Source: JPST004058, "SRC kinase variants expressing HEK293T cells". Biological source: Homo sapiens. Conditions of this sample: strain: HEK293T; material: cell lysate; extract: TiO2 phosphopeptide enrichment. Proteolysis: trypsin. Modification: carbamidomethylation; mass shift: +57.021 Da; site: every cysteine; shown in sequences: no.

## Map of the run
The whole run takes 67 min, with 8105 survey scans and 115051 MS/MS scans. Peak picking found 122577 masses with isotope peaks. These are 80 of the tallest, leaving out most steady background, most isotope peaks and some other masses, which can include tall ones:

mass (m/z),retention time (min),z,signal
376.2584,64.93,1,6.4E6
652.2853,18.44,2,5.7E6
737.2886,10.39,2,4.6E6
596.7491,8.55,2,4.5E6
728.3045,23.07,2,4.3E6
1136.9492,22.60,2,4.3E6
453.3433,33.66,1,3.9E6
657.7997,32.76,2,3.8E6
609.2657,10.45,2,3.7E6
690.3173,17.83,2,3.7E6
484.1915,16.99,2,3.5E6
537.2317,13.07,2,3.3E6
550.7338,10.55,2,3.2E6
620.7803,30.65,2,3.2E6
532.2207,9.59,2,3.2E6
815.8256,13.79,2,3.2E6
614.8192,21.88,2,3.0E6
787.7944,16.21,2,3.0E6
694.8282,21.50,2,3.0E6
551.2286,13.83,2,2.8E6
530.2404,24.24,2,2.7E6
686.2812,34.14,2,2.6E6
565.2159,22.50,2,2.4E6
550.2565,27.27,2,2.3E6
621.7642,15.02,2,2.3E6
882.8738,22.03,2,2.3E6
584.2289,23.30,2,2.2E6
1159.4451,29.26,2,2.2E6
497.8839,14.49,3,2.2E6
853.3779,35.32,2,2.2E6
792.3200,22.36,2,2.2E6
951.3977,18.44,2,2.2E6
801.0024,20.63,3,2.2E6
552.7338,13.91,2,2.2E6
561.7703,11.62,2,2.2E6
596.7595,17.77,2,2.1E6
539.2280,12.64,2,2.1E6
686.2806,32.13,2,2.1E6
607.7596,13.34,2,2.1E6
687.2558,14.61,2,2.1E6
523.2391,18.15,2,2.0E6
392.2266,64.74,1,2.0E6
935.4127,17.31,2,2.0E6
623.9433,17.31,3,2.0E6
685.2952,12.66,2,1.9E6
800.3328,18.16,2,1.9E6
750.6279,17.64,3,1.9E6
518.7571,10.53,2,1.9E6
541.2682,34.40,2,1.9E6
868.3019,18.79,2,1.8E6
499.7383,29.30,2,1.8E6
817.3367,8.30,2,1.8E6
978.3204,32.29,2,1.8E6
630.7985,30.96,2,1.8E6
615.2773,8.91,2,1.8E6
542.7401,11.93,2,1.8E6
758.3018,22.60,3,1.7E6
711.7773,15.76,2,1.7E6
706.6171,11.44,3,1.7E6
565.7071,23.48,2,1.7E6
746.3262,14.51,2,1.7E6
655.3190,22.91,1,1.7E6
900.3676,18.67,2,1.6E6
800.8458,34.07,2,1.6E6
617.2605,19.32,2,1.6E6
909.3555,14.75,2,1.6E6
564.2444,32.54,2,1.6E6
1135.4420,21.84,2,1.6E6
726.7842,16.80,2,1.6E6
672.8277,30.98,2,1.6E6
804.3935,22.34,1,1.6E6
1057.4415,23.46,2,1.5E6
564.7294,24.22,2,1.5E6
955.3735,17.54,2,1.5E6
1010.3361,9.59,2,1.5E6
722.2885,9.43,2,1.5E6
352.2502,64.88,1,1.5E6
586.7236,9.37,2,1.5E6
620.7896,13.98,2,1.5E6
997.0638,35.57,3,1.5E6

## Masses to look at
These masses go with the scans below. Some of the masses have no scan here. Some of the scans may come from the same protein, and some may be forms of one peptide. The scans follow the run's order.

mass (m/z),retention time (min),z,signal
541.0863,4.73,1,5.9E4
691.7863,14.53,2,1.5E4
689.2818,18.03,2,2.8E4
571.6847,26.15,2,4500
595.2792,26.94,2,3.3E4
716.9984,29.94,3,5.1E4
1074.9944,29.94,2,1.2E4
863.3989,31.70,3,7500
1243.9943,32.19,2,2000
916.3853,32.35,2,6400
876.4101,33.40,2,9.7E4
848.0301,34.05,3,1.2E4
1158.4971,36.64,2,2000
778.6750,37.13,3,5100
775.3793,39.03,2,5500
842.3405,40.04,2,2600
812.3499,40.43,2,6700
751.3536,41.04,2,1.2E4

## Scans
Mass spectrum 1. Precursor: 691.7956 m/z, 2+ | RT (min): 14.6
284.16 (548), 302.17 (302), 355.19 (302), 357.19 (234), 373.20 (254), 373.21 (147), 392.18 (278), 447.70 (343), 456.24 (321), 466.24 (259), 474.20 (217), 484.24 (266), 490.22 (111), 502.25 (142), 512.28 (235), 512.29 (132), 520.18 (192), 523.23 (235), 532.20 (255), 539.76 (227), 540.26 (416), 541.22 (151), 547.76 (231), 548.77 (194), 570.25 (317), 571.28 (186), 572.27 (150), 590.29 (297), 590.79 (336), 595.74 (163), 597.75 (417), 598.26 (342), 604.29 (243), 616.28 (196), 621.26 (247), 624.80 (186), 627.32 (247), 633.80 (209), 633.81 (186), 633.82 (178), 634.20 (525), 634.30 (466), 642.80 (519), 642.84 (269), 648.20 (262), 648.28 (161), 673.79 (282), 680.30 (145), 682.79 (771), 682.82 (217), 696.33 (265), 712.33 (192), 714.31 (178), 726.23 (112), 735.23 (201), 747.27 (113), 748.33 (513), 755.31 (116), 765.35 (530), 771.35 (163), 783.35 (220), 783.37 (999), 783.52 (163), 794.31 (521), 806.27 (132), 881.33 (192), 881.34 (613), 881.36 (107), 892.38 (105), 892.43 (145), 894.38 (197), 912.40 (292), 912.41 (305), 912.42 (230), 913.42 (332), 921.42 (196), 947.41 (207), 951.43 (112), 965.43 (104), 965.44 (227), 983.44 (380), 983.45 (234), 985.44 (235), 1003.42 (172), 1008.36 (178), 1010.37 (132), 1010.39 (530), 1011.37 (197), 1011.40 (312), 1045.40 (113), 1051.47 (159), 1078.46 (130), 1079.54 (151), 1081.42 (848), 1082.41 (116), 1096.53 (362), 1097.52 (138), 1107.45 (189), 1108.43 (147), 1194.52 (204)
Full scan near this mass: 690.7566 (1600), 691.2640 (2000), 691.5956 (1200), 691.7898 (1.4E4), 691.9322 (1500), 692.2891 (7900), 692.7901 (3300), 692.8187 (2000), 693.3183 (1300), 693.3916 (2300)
ID: STLAESS(ph)DHVEK
Reliability: 98%
Competing matches: none in contention
Protein: Integrator complex assembly factor BRAT1 (BRAT1, Q6PJG6)
Annotation:
512.29  y(4)
627.32  y(5)
794.31  y(6)
881.34  y(7)
1010.39  y(8)
1081.42  y(9)
541.22  y(9)++
1194.52  y(10)
597.75  y(10)++
648.28  y(11)++
302.17  b(3)
373.21  b(4)
502.25  b(5)
1008.36  b(9)
1107.45  b(10)
696.33  y(6)-H3PO4
783.37  y(7)-H3PO4
912.41  y(8)-H3PO4
983.44  y(9)-H3PO4
1096.53  y(10)-H3PO4
548.77  y(10)-H3PO4++
284.16  b(3)-H2O
355.19  b(4)-H2O
484.24  b(5)-H2O
571.28  b(6)-H2O
642.80  precursor-H3PO4++
682.79  precursor-H2O++
913.42  y(8)-H3PO4 isotope

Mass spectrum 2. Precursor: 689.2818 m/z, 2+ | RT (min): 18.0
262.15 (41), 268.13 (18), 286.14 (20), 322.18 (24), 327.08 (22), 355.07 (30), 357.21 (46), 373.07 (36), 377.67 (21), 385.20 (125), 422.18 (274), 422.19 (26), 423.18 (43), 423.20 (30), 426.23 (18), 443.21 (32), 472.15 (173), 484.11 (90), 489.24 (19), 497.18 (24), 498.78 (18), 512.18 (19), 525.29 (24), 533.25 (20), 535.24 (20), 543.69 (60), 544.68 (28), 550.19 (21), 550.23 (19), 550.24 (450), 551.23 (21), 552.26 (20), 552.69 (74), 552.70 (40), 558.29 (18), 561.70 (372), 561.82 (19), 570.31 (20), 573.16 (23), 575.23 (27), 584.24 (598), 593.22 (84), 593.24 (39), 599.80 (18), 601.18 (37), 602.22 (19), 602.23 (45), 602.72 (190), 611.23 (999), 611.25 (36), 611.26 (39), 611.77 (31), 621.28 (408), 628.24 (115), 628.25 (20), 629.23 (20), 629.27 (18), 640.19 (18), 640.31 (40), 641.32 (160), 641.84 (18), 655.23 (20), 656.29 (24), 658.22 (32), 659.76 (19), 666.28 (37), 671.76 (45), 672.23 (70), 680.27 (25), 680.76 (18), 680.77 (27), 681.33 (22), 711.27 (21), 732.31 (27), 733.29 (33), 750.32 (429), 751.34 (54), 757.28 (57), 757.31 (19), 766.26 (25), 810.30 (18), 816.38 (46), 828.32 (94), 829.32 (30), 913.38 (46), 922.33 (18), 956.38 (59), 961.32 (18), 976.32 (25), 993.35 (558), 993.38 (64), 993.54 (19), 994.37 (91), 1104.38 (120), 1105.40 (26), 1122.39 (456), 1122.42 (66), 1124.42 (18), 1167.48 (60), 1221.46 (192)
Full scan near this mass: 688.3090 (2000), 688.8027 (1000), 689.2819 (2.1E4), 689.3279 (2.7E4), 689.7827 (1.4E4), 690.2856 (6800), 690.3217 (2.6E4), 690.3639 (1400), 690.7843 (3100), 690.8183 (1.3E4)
ID: GVVEY(ph)EAQCSR
Reliability: 99%
Competing matches: none in contention
Protein: DNA-directed RNA polymerase III subunit RPC3 (POLR3C, Q9BUI4)
Annotation:
262.15  y(2)
422.18  y(3)
550.24  y(4)
621.28  y(5)
750.32  y(6)
993.35  y(7)
497.18  y(7)++
1122.39  y(8)
561.70  y(8)++
1221.46  y(9)
611.23  y(9)++
385.20  b(4)
628.24  b(5)
757.28  b(6)
828.32  b(7)
956.38  b(8)
732.31  y(6)-H2O
733.29  y(6)-NH3
976.32  y(7)-NH3
1104.38  y(8)-H2O
552.69  y(8)-H2O++
602.23  y(9)-H2O++
602.72  y(9)-NH3++
810.30  b(7)-H2O
357.21  a(4)
680.27  precursor-H2O++
680.77  precursor-NH3++
472.15  internal VEY(ph)
573.16  internal EY(ph)EA

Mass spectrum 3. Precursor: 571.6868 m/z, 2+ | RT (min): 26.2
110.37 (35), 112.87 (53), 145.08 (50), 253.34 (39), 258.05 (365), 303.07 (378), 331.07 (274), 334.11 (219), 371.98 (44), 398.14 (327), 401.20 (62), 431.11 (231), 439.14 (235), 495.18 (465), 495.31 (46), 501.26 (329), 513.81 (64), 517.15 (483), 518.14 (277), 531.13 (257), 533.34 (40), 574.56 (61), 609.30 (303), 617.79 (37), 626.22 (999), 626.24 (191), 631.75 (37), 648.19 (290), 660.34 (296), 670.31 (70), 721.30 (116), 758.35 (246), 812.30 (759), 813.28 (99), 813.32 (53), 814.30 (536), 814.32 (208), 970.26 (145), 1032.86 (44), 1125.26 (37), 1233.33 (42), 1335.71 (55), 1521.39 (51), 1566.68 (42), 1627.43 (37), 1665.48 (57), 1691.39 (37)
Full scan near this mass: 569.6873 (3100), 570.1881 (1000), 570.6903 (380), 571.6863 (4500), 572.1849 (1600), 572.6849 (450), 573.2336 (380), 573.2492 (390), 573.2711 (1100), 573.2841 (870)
ID: SY(ph)WMCCR
Reliability: 90%
Competing matches: none in contention
Protein: F-box only protein 46 (FBXO46, Q6PJ61)
Annotation:
495.18  y(3)
626.22  y(4)
812.30  y(5)
331.07  b(2)
517.15  b(3)
648.19  b(4)
398.14  y(5)-NH3++
303.07  a(2)

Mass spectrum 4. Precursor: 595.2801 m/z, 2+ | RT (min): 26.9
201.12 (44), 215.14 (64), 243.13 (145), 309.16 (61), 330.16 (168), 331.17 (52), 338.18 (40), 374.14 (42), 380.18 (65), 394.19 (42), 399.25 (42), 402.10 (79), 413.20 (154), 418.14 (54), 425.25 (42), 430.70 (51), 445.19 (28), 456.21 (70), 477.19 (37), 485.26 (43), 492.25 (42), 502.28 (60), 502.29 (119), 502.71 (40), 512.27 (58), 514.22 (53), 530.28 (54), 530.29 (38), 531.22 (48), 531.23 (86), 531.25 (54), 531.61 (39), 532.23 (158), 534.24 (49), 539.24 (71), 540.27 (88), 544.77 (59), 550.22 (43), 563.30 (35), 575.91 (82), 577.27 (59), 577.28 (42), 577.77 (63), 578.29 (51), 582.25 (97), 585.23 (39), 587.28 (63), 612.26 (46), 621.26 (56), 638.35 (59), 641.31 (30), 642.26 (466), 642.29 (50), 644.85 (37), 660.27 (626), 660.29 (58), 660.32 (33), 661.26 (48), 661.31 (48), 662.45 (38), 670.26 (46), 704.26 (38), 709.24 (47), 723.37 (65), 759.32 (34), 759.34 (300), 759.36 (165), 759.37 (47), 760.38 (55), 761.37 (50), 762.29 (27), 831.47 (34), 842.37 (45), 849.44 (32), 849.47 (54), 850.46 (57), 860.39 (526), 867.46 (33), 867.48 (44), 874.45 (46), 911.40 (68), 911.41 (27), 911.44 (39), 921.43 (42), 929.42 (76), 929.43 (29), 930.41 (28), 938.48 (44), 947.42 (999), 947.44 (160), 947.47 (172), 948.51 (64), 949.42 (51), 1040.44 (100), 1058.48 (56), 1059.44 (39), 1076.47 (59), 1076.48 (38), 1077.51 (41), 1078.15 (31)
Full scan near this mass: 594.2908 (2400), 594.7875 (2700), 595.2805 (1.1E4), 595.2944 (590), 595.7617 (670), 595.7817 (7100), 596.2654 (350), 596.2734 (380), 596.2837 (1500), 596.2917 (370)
ID: LESTVEIY(ph)R
Reliability: 99%
Competing matches: none in contention
Protein: Protein Hook homolog 1 (HOOK1, Q9UJC3)
Annotation:
418.14  y(2)
531.23  y(3)
660.27  y(4)
759.34  y(5)
380.18  y(5)++
860.39  y(6)
430.70  y(6)++
947.42  y(7)
1076.47  y(8)
243.13  b(2)
330.16  b(3)
530.28  b(5)
642.26  y(4)-H2O
929.42  y(7)-H2O
1059.44  y(8)-NH3
413.20  b(4)-H2O
512.27  b(5)-H2O
641.31  b(6)-H2O
215.14  a(2)
502.29  a(5)

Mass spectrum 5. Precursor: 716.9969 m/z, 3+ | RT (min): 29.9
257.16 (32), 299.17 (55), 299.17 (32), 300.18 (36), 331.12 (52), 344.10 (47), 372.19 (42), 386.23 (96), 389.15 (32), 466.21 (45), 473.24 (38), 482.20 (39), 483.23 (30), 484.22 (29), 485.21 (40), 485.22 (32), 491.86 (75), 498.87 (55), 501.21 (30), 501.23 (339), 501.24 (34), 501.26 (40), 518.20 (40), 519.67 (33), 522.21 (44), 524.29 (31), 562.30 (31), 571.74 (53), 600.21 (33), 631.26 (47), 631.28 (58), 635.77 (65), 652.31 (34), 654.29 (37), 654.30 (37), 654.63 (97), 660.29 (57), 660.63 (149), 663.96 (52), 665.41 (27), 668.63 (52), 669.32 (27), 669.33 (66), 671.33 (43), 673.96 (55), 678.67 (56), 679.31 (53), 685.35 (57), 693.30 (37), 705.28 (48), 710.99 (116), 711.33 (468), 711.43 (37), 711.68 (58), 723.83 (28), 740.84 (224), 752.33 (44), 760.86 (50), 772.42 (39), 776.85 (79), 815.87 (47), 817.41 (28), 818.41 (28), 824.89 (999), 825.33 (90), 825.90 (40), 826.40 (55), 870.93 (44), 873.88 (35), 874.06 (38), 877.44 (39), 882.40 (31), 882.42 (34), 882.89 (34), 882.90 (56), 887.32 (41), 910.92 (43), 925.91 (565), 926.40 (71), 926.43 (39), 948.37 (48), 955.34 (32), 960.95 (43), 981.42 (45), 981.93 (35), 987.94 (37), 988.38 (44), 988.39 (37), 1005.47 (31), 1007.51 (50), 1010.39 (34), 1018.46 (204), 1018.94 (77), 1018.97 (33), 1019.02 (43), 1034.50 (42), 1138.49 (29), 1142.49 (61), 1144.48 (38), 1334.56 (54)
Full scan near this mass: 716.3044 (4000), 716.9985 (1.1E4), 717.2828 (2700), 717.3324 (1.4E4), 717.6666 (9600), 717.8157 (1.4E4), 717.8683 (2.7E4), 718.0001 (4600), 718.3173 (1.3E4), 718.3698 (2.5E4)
ID: LGQSDPAPLQHQMDIY(ph)QK
Reliability: 99%
Competing matches: none in contention
Protein: Transketolase (TKT, P29401)
Annotation:
518.20  y(3)
631.28  y(4)
1142.49  y(8)
571.74  y(8)++
635.77  y(9)++
740.84  y(11)++
824.89  y(13)++
882.40  y(14)++
925.91  y(15)++
660.29  y(16)+++
1018.46  y(17)++
299.17  b(3)
501.23  b(5)
669.32  b(7)
1007.51  b(10)
988.38  y(7)-NH3
815.87  y(13)-H2O++
873.88  y(14)-NH3++
981.42  y(16)-NH3++
483.23  b(5)-H2O
473.24  a(5)
710.99  precursor-H2O+++
711.33  precursor-NH3+++
600.21  internal DIY(ph)Q
882.90  y(14)++ isotope

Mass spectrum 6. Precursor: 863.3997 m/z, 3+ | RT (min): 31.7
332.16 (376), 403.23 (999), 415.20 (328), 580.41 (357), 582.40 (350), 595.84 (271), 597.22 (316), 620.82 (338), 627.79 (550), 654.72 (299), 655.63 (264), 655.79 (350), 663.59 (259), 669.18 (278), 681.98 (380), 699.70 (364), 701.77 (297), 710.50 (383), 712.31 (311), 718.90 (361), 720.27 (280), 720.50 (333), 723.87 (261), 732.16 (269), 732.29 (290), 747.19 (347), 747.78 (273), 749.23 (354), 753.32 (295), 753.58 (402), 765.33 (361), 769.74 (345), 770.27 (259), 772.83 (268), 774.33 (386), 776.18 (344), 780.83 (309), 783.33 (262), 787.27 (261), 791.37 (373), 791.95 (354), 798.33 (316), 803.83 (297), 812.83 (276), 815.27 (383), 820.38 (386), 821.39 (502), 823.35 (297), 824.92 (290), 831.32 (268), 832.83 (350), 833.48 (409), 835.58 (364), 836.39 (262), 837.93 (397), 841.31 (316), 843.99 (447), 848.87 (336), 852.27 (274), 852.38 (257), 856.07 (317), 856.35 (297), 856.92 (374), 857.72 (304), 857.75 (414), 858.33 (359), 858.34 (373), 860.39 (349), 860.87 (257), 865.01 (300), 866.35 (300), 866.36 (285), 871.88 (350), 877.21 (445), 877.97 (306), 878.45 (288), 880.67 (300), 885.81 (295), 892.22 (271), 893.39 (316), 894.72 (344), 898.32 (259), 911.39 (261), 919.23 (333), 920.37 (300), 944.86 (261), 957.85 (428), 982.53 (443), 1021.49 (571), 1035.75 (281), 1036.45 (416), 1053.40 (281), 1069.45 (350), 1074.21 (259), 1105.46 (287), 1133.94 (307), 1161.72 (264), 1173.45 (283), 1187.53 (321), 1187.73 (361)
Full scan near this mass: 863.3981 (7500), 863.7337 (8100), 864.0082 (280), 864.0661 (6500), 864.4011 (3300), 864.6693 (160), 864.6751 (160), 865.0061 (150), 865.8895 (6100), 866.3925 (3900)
ID: TSRPENAIIY(ph)NNNEDFQVGQAK
Reliability: 60%
Competing matches: another sequence or form (confidence 40%)
Protein: Transketolase (TKT, P29401), if the peptide is right
Annotation:
403.23  y(4)
1021.49  y(9)
803.83  y(13)++
860.39  y(14)++
982.53  b(9)
848.87  b(14)++
857.72  precursor-NH3+++

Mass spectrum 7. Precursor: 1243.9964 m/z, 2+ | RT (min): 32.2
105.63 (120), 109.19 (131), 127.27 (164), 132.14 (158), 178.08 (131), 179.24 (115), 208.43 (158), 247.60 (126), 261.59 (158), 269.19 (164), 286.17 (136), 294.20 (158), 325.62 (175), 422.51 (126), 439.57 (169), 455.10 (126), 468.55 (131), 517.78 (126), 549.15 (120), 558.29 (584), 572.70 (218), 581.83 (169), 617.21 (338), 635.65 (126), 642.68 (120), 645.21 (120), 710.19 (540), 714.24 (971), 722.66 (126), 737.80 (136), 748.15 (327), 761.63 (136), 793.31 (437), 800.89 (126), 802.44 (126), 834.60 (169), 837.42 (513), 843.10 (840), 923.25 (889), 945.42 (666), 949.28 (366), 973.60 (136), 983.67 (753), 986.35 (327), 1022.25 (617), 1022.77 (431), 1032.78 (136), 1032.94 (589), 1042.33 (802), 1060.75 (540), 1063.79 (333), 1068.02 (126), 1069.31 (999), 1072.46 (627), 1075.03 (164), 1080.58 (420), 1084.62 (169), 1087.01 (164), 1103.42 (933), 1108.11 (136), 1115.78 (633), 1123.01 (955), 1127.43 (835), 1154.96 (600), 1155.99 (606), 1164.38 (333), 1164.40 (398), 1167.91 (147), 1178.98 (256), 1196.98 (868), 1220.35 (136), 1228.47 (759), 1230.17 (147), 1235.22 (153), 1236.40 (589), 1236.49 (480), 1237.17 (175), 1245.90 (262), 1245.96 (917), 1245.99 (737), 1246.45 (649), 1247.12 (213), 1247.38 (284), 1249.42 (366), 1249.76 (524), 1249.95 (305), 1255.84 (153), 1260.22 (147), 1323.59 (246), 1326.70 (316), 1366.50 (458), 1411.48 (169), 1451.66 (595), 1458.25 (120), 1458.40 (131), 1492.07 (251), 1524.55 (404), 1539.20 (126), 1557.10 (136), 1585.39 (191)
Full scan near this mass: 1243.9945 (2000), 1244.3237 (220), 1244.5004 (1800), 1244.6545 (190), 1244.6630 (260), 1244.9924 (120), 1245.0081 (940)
ID: LEHLESQELDEQIY(ph)QEDEC
Reliability: 90%
Competing matches: none in contention
Protein: Transcription factor ETV6 (ETV6, P41212)
Annotation:
923.25  y(6)
1164.38  y(8)
837.42  b(7)
1323.59  b(11)
1451.66  b(12)
1032.94  b(16)++
1154.96  b(18)++

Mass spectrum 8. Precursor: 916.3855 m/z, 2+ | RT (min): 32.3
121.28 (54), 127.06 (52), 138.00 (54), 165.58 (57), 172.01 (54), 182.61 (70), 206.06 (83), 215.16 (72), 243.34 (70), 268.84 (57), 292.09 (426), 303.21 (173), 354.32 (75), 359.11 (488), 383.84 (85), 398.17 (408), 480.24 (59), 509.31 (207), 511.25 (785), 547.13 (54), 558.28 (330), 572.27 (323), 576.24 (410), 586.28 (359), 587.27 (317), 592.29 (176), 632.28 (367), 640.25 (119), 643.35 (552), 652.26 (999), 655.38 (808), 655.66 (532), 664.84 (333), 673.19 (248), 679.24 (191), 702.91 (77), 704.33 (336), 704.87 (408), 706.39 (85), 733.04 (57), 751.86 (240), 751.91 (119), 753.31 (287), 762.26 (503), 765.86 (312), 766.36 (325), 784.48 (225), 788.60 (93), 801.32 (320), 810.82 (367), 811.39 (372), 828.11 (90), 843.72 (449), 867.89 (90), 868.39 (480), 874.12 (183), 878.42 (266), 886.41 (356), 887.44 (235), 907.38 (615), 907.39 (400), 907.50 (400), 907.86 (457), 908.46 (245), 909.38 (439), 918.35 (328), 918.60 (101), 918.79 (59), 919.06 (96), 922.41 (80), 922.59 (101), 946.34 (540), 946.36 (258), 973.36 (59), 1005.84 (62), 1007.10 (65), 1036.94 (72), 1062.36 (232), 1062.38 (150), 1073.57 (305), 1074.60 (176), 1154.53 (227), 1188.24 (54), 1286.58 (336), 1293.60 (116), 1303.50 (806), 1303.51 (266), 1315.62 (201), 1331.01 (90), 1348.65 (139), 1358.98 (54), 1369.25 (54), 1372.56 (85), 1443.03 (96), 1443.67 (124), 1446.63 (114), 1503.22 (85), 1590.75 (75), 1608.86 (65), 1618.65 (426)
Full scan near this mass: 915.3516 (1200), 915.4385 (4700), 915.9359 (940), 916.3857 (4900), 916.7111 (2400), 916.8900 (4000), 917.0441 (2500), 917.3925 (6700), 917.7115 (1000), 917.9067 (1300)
ID: NVDSILEDY(ph)ANY(ph)KK
Reliability: 80%
Competing matches: another sequence or form (confidence 20%)
Protein: Mortality factor 4-like protein 1 (MORF4L1, Q9UBU8), if the peptide is right
Annotation:
632.28  y(4)
946.34  y(6)
1303.50  y(9)
652.26  y(9)++
1618.65  y(12)
886.41  b(8)
801.32  y(12)-NH3++
398.17  b(4)-H2O
511.25  b(5)-H2O
907.38  precursor-H2O++
907.86  precursor-NH3++

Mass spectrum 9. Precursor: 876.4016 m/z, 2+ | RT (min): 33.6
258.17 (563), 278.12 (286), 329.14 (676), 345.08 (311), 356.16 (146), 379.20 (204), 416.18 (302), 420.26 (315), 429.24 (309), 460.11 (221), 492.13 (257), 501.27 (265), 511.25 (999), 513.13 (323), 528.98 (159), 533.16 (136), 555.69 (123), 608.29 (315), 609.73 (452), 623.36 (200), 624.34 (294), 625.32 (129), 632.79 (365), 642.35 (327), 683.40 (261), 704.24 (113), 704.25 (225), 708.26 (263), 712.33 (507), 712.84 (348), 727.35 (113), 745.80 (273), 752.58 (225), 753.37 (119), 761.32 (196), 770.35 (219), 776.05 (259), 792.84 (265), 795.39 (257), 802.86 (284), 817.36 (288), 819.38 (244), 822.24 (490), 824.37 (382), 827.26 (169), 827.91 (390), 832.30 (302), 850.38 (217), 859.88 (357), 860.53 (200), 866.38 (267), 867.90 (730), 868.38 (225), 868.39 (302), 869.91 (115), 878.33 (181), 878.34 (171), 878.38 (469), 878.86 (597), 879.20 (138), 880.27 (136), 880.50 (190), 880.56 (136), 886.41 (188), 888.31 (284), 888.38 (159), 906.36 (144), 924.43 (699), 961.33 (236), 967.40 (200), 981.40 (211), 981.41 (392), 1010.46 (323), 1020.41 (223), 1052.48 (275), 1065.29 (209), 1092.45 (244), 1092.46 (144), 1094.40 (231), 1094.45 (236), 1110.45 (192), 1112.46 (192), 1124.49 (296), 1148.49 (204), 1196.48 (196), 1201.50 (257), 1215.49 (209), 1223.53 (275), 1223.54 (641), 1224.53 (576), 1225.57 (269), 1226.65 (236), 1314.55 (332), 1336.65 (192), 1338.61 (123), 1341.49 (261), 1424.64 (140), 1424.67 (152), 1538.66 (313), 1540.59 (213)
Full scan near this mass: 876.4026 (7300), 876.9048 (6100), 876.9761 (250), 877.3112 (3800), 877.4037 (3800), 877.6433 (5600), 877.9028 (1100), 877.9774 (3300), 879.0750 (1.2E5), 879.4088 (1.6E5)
ID: NVDSILEDY(ph)ANYKK
Reliability: 90%
Competing matches: NVDSILEDYANY(ph)KK (confidence 10%)
Positional isomers that this scan does not fully resolve.
Protein: Mortality factor 4-like protein 1 (MORF4L1, Q9UBU8)
Annotation (top candidate):
623.36  y(5)
866.38  y(6)
981.41  y(7)
1110.45  y(8)
1223.54  y(9)
712.33  y(11)++
1538.66  y(12)
819.38  y(13)++
329.14  b(3)
416.18  b(4)
642.35  b(6)
886.41  b(8)
420.26  y(3)-H2O
1092.45  y(8)-H2O
761.32  y(12)-NH3++
511.25  b(5)-H2O
624.34  b(6)-H2O
625.32  b(6)-NH3
753.37  b(7)-H2O
867.90  precursor-NH3++
429.24  internal DSIL

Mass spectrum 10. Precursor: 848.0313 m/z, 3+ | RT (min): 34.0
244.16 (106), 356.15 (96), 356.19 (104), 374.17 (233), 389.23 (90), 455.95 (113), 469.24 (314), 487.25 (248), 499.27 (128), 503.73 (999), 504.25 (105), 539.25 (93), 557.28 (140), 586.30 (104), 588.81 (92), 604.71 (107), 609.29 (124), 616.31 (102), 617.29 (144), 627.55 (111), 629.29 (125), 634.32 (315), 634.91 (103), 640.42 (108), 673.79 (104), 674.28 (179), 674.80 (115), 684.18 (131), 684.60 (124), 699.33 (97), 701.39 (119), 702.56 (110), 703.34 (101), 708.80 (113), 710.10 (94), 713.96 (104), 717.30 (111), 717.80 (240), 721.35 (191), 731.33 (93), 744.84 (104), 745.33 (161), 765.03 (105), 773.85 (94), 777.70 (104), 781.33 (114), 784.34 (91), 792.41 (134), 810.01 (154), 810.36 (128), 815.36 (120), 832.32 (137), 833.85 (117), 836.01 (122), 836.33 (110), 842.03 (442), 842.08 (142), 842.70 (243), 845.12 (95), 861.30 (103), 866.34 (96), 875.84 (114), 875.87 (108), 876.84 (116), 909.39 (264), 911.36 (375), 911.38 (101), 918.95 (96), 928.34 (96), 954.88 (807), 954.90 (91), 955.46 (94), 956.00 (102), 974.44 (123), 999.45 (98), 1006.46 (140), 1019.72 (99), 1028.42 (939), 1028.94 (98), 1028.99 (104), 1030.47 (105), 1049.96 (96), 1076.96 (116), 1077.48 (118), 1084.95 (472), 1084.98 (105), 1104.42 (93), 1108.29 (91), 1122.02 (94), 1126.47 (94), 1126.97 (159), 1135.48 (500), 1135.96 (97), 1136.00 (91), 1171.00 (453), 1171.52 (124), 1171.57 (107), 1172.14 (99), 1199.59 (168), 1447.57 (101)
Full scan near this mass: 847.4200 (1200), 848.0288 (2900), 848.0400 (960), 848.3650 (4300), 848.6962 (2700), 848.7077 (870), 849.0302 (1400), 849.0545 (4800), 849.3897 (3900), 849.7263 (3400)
ID: NSATLFSASDY(ph)EVAPPEY(ph)HRK
Reliability: 99%
Competing matches: none in contention
Protein: Mortality factor 4-like protein 1 (MORF4L1, Q9UBU8)
Annotation:
909.39  y(6)
1006.46  y(7)
503.73  y(7)++
1077.48  y(8)
539.25  y(8)++
832.32  y(12)++
875.84  y(13)++
911.36  y(14)++
954.88  y(15)++
1028.42  y(16)++
1084.95  y(17)++
1135.48  y(18)++
1171.00  y(19)++
810.01  y(20)+++
374.17  b(4)
487.25  b(5)
634.32  b(6)
721.35  b(7)
1126.47  y(18)-H2O++
1126.97  y(18)-NH3++
356.15  b(4)-H2O
469.24  b(5)-H2O
616.31  b(6)-H2O
617.29  b(6)-NH3
703.34  b(7)-H2O
1447.57  b(13)-H2O
815.36  precursor-H3PO4+++
842.03  precursor-H2O+++

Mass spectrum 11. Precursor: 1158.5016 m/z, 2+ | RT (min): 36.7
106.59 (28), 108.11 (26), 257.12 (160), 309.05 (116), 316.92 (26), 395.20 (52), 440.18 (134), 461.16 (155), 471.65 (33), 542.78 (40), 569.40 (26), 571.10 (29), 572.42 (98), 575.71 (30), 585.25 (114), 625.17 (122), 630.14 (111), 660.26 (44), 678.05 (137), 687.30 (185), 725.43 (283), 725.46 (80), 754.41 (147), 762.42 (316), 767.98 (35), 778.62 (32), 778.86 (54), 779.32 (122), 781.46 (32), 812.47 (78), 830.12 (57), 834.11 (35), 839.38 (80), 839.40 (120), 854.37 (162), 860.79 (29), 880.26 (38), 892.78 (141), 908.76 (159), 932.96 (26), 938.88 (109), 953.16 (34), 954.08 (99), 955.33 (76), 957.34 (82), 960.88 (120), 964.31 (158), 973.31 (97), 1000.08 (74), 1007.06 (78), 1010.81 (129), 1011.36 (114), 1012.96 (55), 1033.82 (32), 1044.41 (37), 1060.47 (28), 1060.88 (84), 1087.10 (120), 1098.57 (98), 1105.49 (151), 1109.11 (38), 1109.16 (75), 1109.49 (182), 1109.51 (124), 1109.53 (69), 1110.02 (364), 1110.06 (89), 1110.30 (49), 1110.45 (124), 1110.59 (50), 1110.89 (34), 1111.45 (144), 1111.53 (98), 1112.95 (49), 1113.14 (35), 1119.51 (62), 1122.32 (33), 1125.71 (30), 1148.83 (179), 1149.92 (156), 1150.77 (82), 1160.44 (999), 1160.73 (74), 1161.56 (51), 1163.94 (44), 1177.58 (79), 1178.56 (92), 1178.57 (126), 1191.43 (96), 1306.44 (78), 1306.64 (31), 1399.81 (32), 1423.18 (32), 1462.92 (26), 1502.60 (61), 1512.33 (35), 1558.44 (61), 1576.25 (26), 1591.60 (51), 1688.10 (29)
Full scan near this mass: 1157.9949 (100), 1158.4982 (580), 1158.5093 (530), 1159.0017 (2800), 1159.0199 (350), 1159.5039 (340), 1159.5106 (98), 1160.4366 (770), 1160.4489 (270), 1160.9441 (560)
ID: GSDNSSYDEALS(ph)PTSPGPLSVR
Reliability: 85%
Competing matches: another sequence or form (confidence 15%)
Protein: Polyhomeotic-like protein 1 (PHC1, P78364)
Annotation:
725.43  y(7)
812.47  y(8)
1177.58  y(11)
461.16  b(5)
955.33  b(9)
1306.44  b(12)
1591.60  b(15)
1109.51  precursor-H3PO4++

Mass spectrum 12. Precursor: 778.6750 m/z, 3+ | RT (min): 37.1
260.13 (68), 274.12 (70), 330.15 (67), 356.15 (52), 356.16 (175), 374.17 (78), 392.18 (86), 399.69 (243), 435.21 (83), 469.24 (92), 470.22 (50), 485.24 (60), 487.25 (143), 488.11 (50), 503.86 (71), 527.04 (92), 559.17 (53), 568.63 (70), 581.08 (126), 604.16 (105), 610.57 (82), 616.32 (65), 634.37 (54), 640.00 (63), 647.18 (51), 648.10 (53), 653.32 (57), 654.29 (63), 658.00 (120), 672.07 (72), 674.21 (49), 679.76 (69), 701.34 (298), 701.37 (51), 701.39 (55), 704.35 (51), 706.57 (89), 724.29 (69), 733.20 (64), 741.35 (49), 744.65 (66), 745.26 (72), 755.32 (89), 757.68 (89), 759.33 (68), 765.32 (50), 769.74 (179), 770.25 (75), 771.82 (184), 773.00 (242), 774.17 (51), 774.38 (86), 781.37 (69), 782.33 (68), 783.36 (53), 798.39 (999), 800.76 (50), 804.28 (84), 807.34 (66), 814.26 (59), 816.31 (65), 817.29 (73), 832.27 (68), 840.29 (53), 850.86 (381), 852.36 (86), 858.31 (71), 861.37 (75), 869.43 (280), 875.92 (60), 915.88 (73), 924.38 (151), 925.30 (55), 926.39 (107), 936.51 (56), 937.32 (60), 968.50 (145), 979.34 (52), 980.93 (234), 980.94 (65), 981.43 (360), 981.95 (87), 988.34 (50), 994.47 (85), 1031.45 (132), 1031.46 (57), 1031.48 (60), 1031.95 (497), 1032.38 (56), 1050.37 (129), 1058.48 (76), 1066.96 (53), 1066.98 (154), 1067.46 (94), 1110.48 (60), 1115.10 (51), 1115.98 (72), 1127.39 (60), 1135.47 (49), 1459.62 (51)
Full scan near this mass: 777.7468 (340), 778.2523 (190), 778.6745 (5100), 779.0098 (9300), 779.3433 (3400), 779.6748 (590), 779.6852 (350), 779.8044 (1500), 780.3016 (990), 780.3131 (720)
Relative to scan 10, the neutral mass is about 208.07 Da lighter. The peaks in common include scan 10's b(5). Shifted by that mass, divided by the ion's charge: scan 10's y(6) to 701.34 (y(5) here), y(7) to 798.39 (y(6) here), y(7)++ to 399.69 (y(6)++ here), y(8) to 869.43 (y(7) here), y(8)++ to 435.21 (y(7)++ here).
ID: NSATLFSASDY(ph)EVAPPEYHR
Reliability: 98%
Competing matches: none in contention
Protein: Mortality factor 4-like protein 1 (MORF4L1, Q9UBU8)
Annotation:
701.34  y(5)
798.39  y(6)
399.69  y(6)++
869.43  y(7)
435.21  y(7)++
968.50  y(8)
771.82  y(12)++
807.34  y(13)++
850.86  y(14)++
924.38  y(15)++
980.93  y(16)++
1031.45  y(17)++
1066.96  y(18)++
1110.48  y(19)++
487.25  b(5)
781.37  y(6)-NH3
915.88  y(15)-NH3++
1058.48  y(18)-NH3++
356.16  b(4)-H2O
469.24  b(5)-H2O
470.22  b(5)-NH3
616.32  b(6)-H2O
774.38  b(8)-H2O
773.00  precursor-NH3+++
488.11  internal DY(ph)E
981.43  y(16)++ isotope
1067.46  y(18)++ isotope

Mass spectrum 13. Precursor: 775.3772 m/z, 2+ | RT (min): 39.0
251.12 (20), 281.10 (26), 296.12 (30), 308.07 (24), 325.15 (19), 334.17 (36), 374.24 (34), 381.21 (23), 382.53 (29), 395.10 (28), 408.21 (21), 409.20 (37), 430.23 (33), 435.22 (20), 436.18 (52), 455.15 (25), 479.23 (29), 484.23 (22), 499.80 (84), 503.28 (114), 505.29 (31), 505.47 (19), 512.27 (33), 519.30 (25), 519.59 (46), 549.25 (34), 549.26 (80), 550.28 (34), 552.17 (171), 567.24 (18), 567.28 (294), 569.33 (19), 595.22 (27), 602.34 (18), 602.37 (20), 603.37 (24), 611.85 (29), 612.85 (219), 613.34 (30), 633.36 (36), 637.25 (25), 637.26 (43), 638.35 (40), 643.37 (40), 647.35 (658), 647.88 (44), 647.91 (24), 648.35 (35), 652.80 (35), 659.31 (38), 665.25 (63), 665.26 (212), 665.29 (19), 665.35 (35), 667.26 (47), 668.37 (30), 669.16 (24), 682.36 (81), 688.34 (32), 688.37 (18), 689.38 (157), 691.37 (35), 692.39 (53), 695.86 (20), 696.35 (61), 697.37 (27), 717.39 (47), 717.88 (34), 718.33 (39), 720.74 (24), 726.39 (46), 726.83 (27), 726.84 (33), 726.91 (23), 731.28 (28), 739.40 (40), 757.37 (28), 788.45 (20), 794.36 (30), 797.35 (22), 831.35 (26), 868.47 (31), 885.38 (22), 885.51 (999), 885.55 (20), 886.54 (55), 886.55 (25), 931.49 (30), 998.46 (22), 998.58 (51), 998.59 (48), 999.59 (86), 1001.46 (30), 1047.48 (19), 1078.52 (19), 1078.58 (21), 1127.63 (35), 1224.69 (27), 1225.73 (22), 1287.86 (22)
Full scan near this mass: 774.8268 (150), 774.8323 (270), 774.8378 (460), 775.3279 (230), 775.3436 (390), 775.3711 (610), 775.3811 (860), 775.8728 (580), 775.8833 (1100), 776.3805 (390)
ID: ASS(ph)PELPVSVENIK
Reliability: 99%
Competing matches: none in contention
Protein: Lethal(3)malignant brain tumor-like protein 2 (L3MBTL2, Q969R5)
Annotation:
374.24  y(3)
503.28  y(4)
602.34  y(5)
689.38  y(6)
788.45  y(7)
885.51  y(8)
998.59  y(9)
499.80  y(9)++
1127.63  y(10)
1224.69  y(11)
612.85  y(11)++
696.35  y(12)++
552.17  b(5)
665.26  b(6)
1047.48  b(10)
868.47  y(8)-NH3
647.35  y(12)-H3PO4++
325.15  b(4)-H3PO4
567.28  b(6)-H3PO4
1078.52  b(11)-H3PO4
637.26  a(6)
726.39  precursor-H3PO4++
512.27  internal PVSVE

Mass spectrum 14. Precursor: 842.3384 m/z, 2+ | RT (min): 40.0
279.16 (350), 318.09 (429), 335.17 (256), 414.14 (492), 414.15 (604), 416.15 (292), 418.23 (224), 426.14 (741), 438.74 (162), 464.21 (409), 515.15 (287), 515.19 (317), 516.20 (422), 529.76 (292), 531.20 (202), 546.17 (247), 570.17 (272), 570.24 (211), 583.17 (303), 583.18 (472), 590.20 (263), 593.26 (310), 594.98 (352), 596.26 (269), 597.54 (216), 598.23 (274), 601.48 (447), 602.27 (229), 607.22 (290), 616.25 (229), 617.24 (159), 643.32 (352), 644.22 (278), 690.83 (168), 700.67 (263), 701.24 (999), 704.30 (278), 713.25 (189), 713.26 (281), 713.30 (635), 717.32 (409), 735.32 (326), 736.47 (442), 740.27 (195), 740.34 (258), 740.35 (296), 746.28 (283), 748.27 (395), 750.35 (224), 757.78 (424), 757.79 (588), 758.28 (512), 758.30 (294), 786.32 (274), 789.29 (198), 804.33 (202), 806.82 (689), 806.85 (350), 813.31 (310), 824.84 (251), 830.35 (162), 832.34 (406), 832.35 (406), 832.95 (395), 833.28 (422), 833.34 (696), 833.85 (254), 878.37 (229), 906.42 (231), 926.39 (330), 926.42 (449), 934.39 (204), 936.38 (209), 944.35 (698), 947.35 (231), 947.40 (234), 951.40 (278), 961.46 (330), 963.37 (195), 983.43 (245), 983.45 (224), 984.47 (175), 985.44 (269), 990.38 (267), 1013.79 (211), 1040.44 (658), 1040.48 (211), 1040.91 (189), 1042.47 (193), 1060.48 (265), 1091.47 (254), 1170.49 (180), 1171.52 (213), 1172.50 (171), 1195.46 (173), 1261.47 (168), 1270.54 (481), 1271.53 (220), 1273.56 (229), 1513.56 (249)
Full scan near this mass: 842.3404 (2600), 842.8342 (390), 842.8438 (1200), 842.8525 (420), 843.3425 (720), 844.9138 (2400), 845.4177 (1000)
ID: AVY(ph)TEGGWFEEGMK
Reliability: 99%
Competing matches: none in contention
Protein: Lethal(3)malignant brain tumor-like protein 2 (L3MBTL2, Q969R5)
Annotation:
335.17  y(3)
464.21  y(4)
593.26  y(5)
740.34  y(6)
926.42  y(7)
983.43  y(8)
1040.44  y(9)
1270.54  y(11)
1513.56  y(12)
806.82  y(13)++
414.14  b(3)
515.19  b(4)
644.22  b(5)
701.24  b(6)
758.28  b(7)
944.35  b(8)
748.27  y(12)-H2O++
740.27  b(7)-H2O
833.34  precursor-H2O++

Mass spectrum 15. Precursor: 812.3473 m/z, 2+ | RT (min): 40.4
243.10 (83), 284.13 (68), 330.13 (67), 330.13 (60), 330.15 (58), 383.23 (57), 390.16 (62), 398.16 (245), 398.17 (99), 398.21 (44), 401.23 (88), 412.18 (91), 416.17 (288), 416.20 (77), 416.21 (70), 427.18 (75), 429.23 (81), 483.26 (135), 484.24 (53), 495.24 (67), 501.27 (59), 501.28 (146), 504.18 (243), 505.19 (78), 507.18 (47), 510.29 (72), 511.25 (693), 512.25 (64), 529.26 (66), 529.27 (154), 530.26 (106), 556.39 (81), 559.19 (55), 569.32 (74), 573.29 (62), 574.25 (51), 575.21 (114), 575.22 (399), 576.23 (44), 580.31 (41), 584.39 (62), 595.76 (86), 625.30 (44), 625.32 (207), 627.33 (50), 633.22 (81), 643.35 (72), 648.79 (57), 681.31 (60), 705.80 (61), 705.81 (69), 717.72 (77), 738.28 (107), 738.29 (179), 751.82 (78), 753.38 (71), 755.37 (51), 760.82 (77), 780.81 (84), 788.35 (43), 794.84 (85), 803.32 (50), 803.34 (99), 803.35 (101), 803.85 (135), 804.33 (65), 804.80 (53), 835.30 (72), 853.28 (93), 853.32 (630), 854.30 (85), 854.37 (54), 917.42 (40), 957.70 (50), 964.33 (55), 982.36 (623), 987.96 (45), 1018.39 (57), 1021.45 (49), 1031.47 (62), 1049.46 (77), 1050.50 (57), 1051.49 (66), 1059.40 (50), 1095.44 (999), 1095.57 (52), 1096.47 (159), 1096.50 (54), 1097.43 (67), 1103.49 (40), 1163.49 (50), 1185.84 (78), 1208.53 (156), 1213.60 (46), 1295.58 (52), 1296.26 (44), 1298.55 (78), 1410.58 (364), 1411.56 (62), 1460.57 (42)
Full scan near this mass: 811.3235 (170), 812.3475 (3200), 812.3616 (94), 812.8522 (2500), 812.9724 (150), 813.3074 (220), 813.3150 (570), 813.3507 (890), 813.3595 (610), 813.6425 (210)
Against scan 9, this peptide measures about 128.11 Da lighter. Shared peaks include scan 9's b(4). Shifted by that mass: scan 9's y(7) to 853.32 (y(6) here), y(8) to 982.36 (y(7) here), y(9) to 1095.44 (y(8) here), y(12) to 1410.58 (y(11) here).
ID: NVDSILEDYANY(ph)K
Reliability: 99%
Competing matches: none in contention
Protein: Mortality factor 4-like protein 1 (MORF4L1, Q9UBU8)
Annotation:
504.18  y(3)
575.22  y(4)
738.29  y(5)
853.32  y(6)
982.36  y(7)
1095.44  y(8)
1208.53  y(9)
1410.58  y(11)
705.80  y(11)++
416.17  b(4)
529.26  b(5)
1049.46  b(9)
835.30  y(6)-H2O
964.33  y(7)-H2O
595.76  y(9)-H2O++
398.16  b(4)-H2O
511.25  b(5)-H2O
625.32  b(6)-NH3
753.38  b(7)-H2O
1031.47  b(9)-H2O
1103.49  b(10)-NH3
1460.57  b(12)-NH3
501.27  a(5)
803.35  precursor-H2O++
803.85  precursor-NH3++

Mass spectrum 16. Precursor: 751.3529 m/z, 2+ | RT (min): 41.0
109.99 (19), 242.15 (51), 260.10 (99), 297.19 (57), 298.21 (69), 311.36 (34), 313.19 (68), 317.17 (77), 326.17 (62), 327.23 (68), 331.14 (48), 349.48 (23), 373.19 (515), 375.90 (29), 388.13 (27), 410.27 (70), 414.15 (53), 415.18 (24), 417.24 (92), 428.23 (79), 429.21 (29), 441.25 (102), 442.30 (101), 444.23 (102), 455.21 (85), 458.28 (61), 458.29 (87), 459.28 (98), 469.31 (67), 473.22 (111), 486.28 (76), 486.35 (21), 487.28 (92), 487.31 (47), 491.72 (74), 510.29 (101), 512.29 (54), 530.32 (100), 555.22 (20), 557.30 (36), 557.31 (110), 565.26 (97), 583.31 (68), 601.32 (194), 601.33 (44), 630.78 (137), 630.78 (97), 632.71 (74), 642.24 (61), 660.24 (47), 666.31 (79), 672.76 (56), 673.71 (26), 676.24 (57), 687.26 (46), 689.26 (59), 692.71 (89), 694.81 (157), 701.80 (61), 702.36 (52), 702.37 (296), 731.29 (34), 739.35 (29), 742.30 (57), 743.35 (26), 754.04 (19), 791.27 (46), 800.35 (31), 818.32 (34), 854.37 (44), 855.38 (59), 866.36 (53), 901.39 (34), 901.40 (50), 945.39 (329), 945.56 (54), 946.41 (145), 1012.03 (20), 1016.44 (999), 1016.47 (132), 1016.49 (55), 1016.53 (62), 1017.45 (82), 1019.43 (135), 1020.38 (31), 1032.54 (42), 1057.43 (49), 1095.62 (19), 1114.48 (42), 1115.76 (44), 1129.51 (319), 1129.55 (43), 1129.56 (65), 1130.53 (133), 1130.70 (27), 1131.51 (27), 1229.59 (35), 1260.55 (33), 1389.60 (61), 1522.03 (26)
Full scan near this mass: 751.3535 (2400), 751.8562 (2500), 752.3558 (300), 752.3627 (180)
ID: IGAMLAY(ph)TPLDEK
Reliability: 99%
Competing matches: none in contention
Protein: Mortality factor 4-like protein 1 (MORF4L1, Q9UBU8) (or a close relative)
Annotation:
601.32  y(5)
702.37  y(6)
945.39  y(7)
1016.44  y(8)
1129.51  y(9)
565.26  y(9)++
1260.55  y(10)
630.78  y(10)++
666.31  y(11)++
694.81  y(12)++
242.15  b(3)
373.19  b(4)
486.28  b(5)
557.31  b(6)
800.35  b(7)
901.39  b(8)
583.31  y(5)-H2O
458.28  a(5)
326.17  internal PLD
455.21  internal PLDE
555.22  internal Y(ph)TPL

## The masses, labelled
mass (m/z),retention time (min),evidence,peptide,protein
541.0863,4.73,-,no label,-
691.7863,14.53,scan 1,STLAESS(ph)DHVEK,BRAT1
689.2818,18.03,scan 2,GVVEY(ph)EAQCSR,POLR3C
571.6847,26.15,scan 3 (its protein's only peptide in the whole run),SY(ph)WMCCR,FBXO46 (rests on one peptide)
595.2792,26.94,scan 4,LESTVEIY(ph)R,HOOK1
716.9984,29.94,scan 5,LGQSDPAPLQHQMDIY(ph)QK,TKT
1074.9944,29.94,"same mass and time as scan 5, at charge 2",LGQSDPAPLQHQMDIY(ph)QK,TKT
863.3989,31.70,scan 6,TSRPENAIIY(ph)NNNEDFQVGQAK (uncertain),"TKT, if the peptide is right"
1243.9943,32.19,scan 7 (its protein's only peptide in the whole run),LEHLESQELDEQIY(ph)QEDEC,ETV6 (rests on one peptide)
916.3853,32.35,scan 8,NVDSILEDY(ph)ANY(ph)KK (uncertain),"MORF4L1, if the peptide is right"
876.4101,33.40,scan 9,NVDSILEDY(ph)ANYKK (site uncertain),MORF4L1
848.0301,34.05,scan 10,NSATLFSASDY(ph)EVAPPEY(ph)HRK,MORF4L1
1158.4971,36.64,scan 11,GSDNSSYDEALS(ph)PTSPGPLSVR,PHC1
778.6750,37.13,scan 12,NSATLFSASDY(ph)EVAPPEYHR,MORF4L1
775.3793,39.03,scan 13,ASS(ph)PELPVSVENIK,L3MBTL2
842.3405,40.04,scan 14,AVY(ph)TEGGWFEEGMK,L3MBTL2
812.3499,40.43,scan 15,NVDSILEDYANY(ph)K,MORF4L1
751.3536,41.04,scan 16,IGAMLAY(ph)TPLDEK,MORF4L1 (or a close relative)

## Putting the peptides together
- Scans 9, 10, 12, 15 and 16: 5 peptides of Mortality factor 4-like protein 1 (MORF4L1, Q9UBU8). These scans cover residues 228-241, 309-321 and 340-360 of its 362 residues. 1 of the peptides could also come from a close relative. Scan 8 may belong here too.
- Scans 13 and 14: 2 peptides of Lethal(3)malignant brain tumor-like protein 2 (L3MBTL2, Q969R5). These scans cover residues 420-433 and 687-700 of its 705 residues.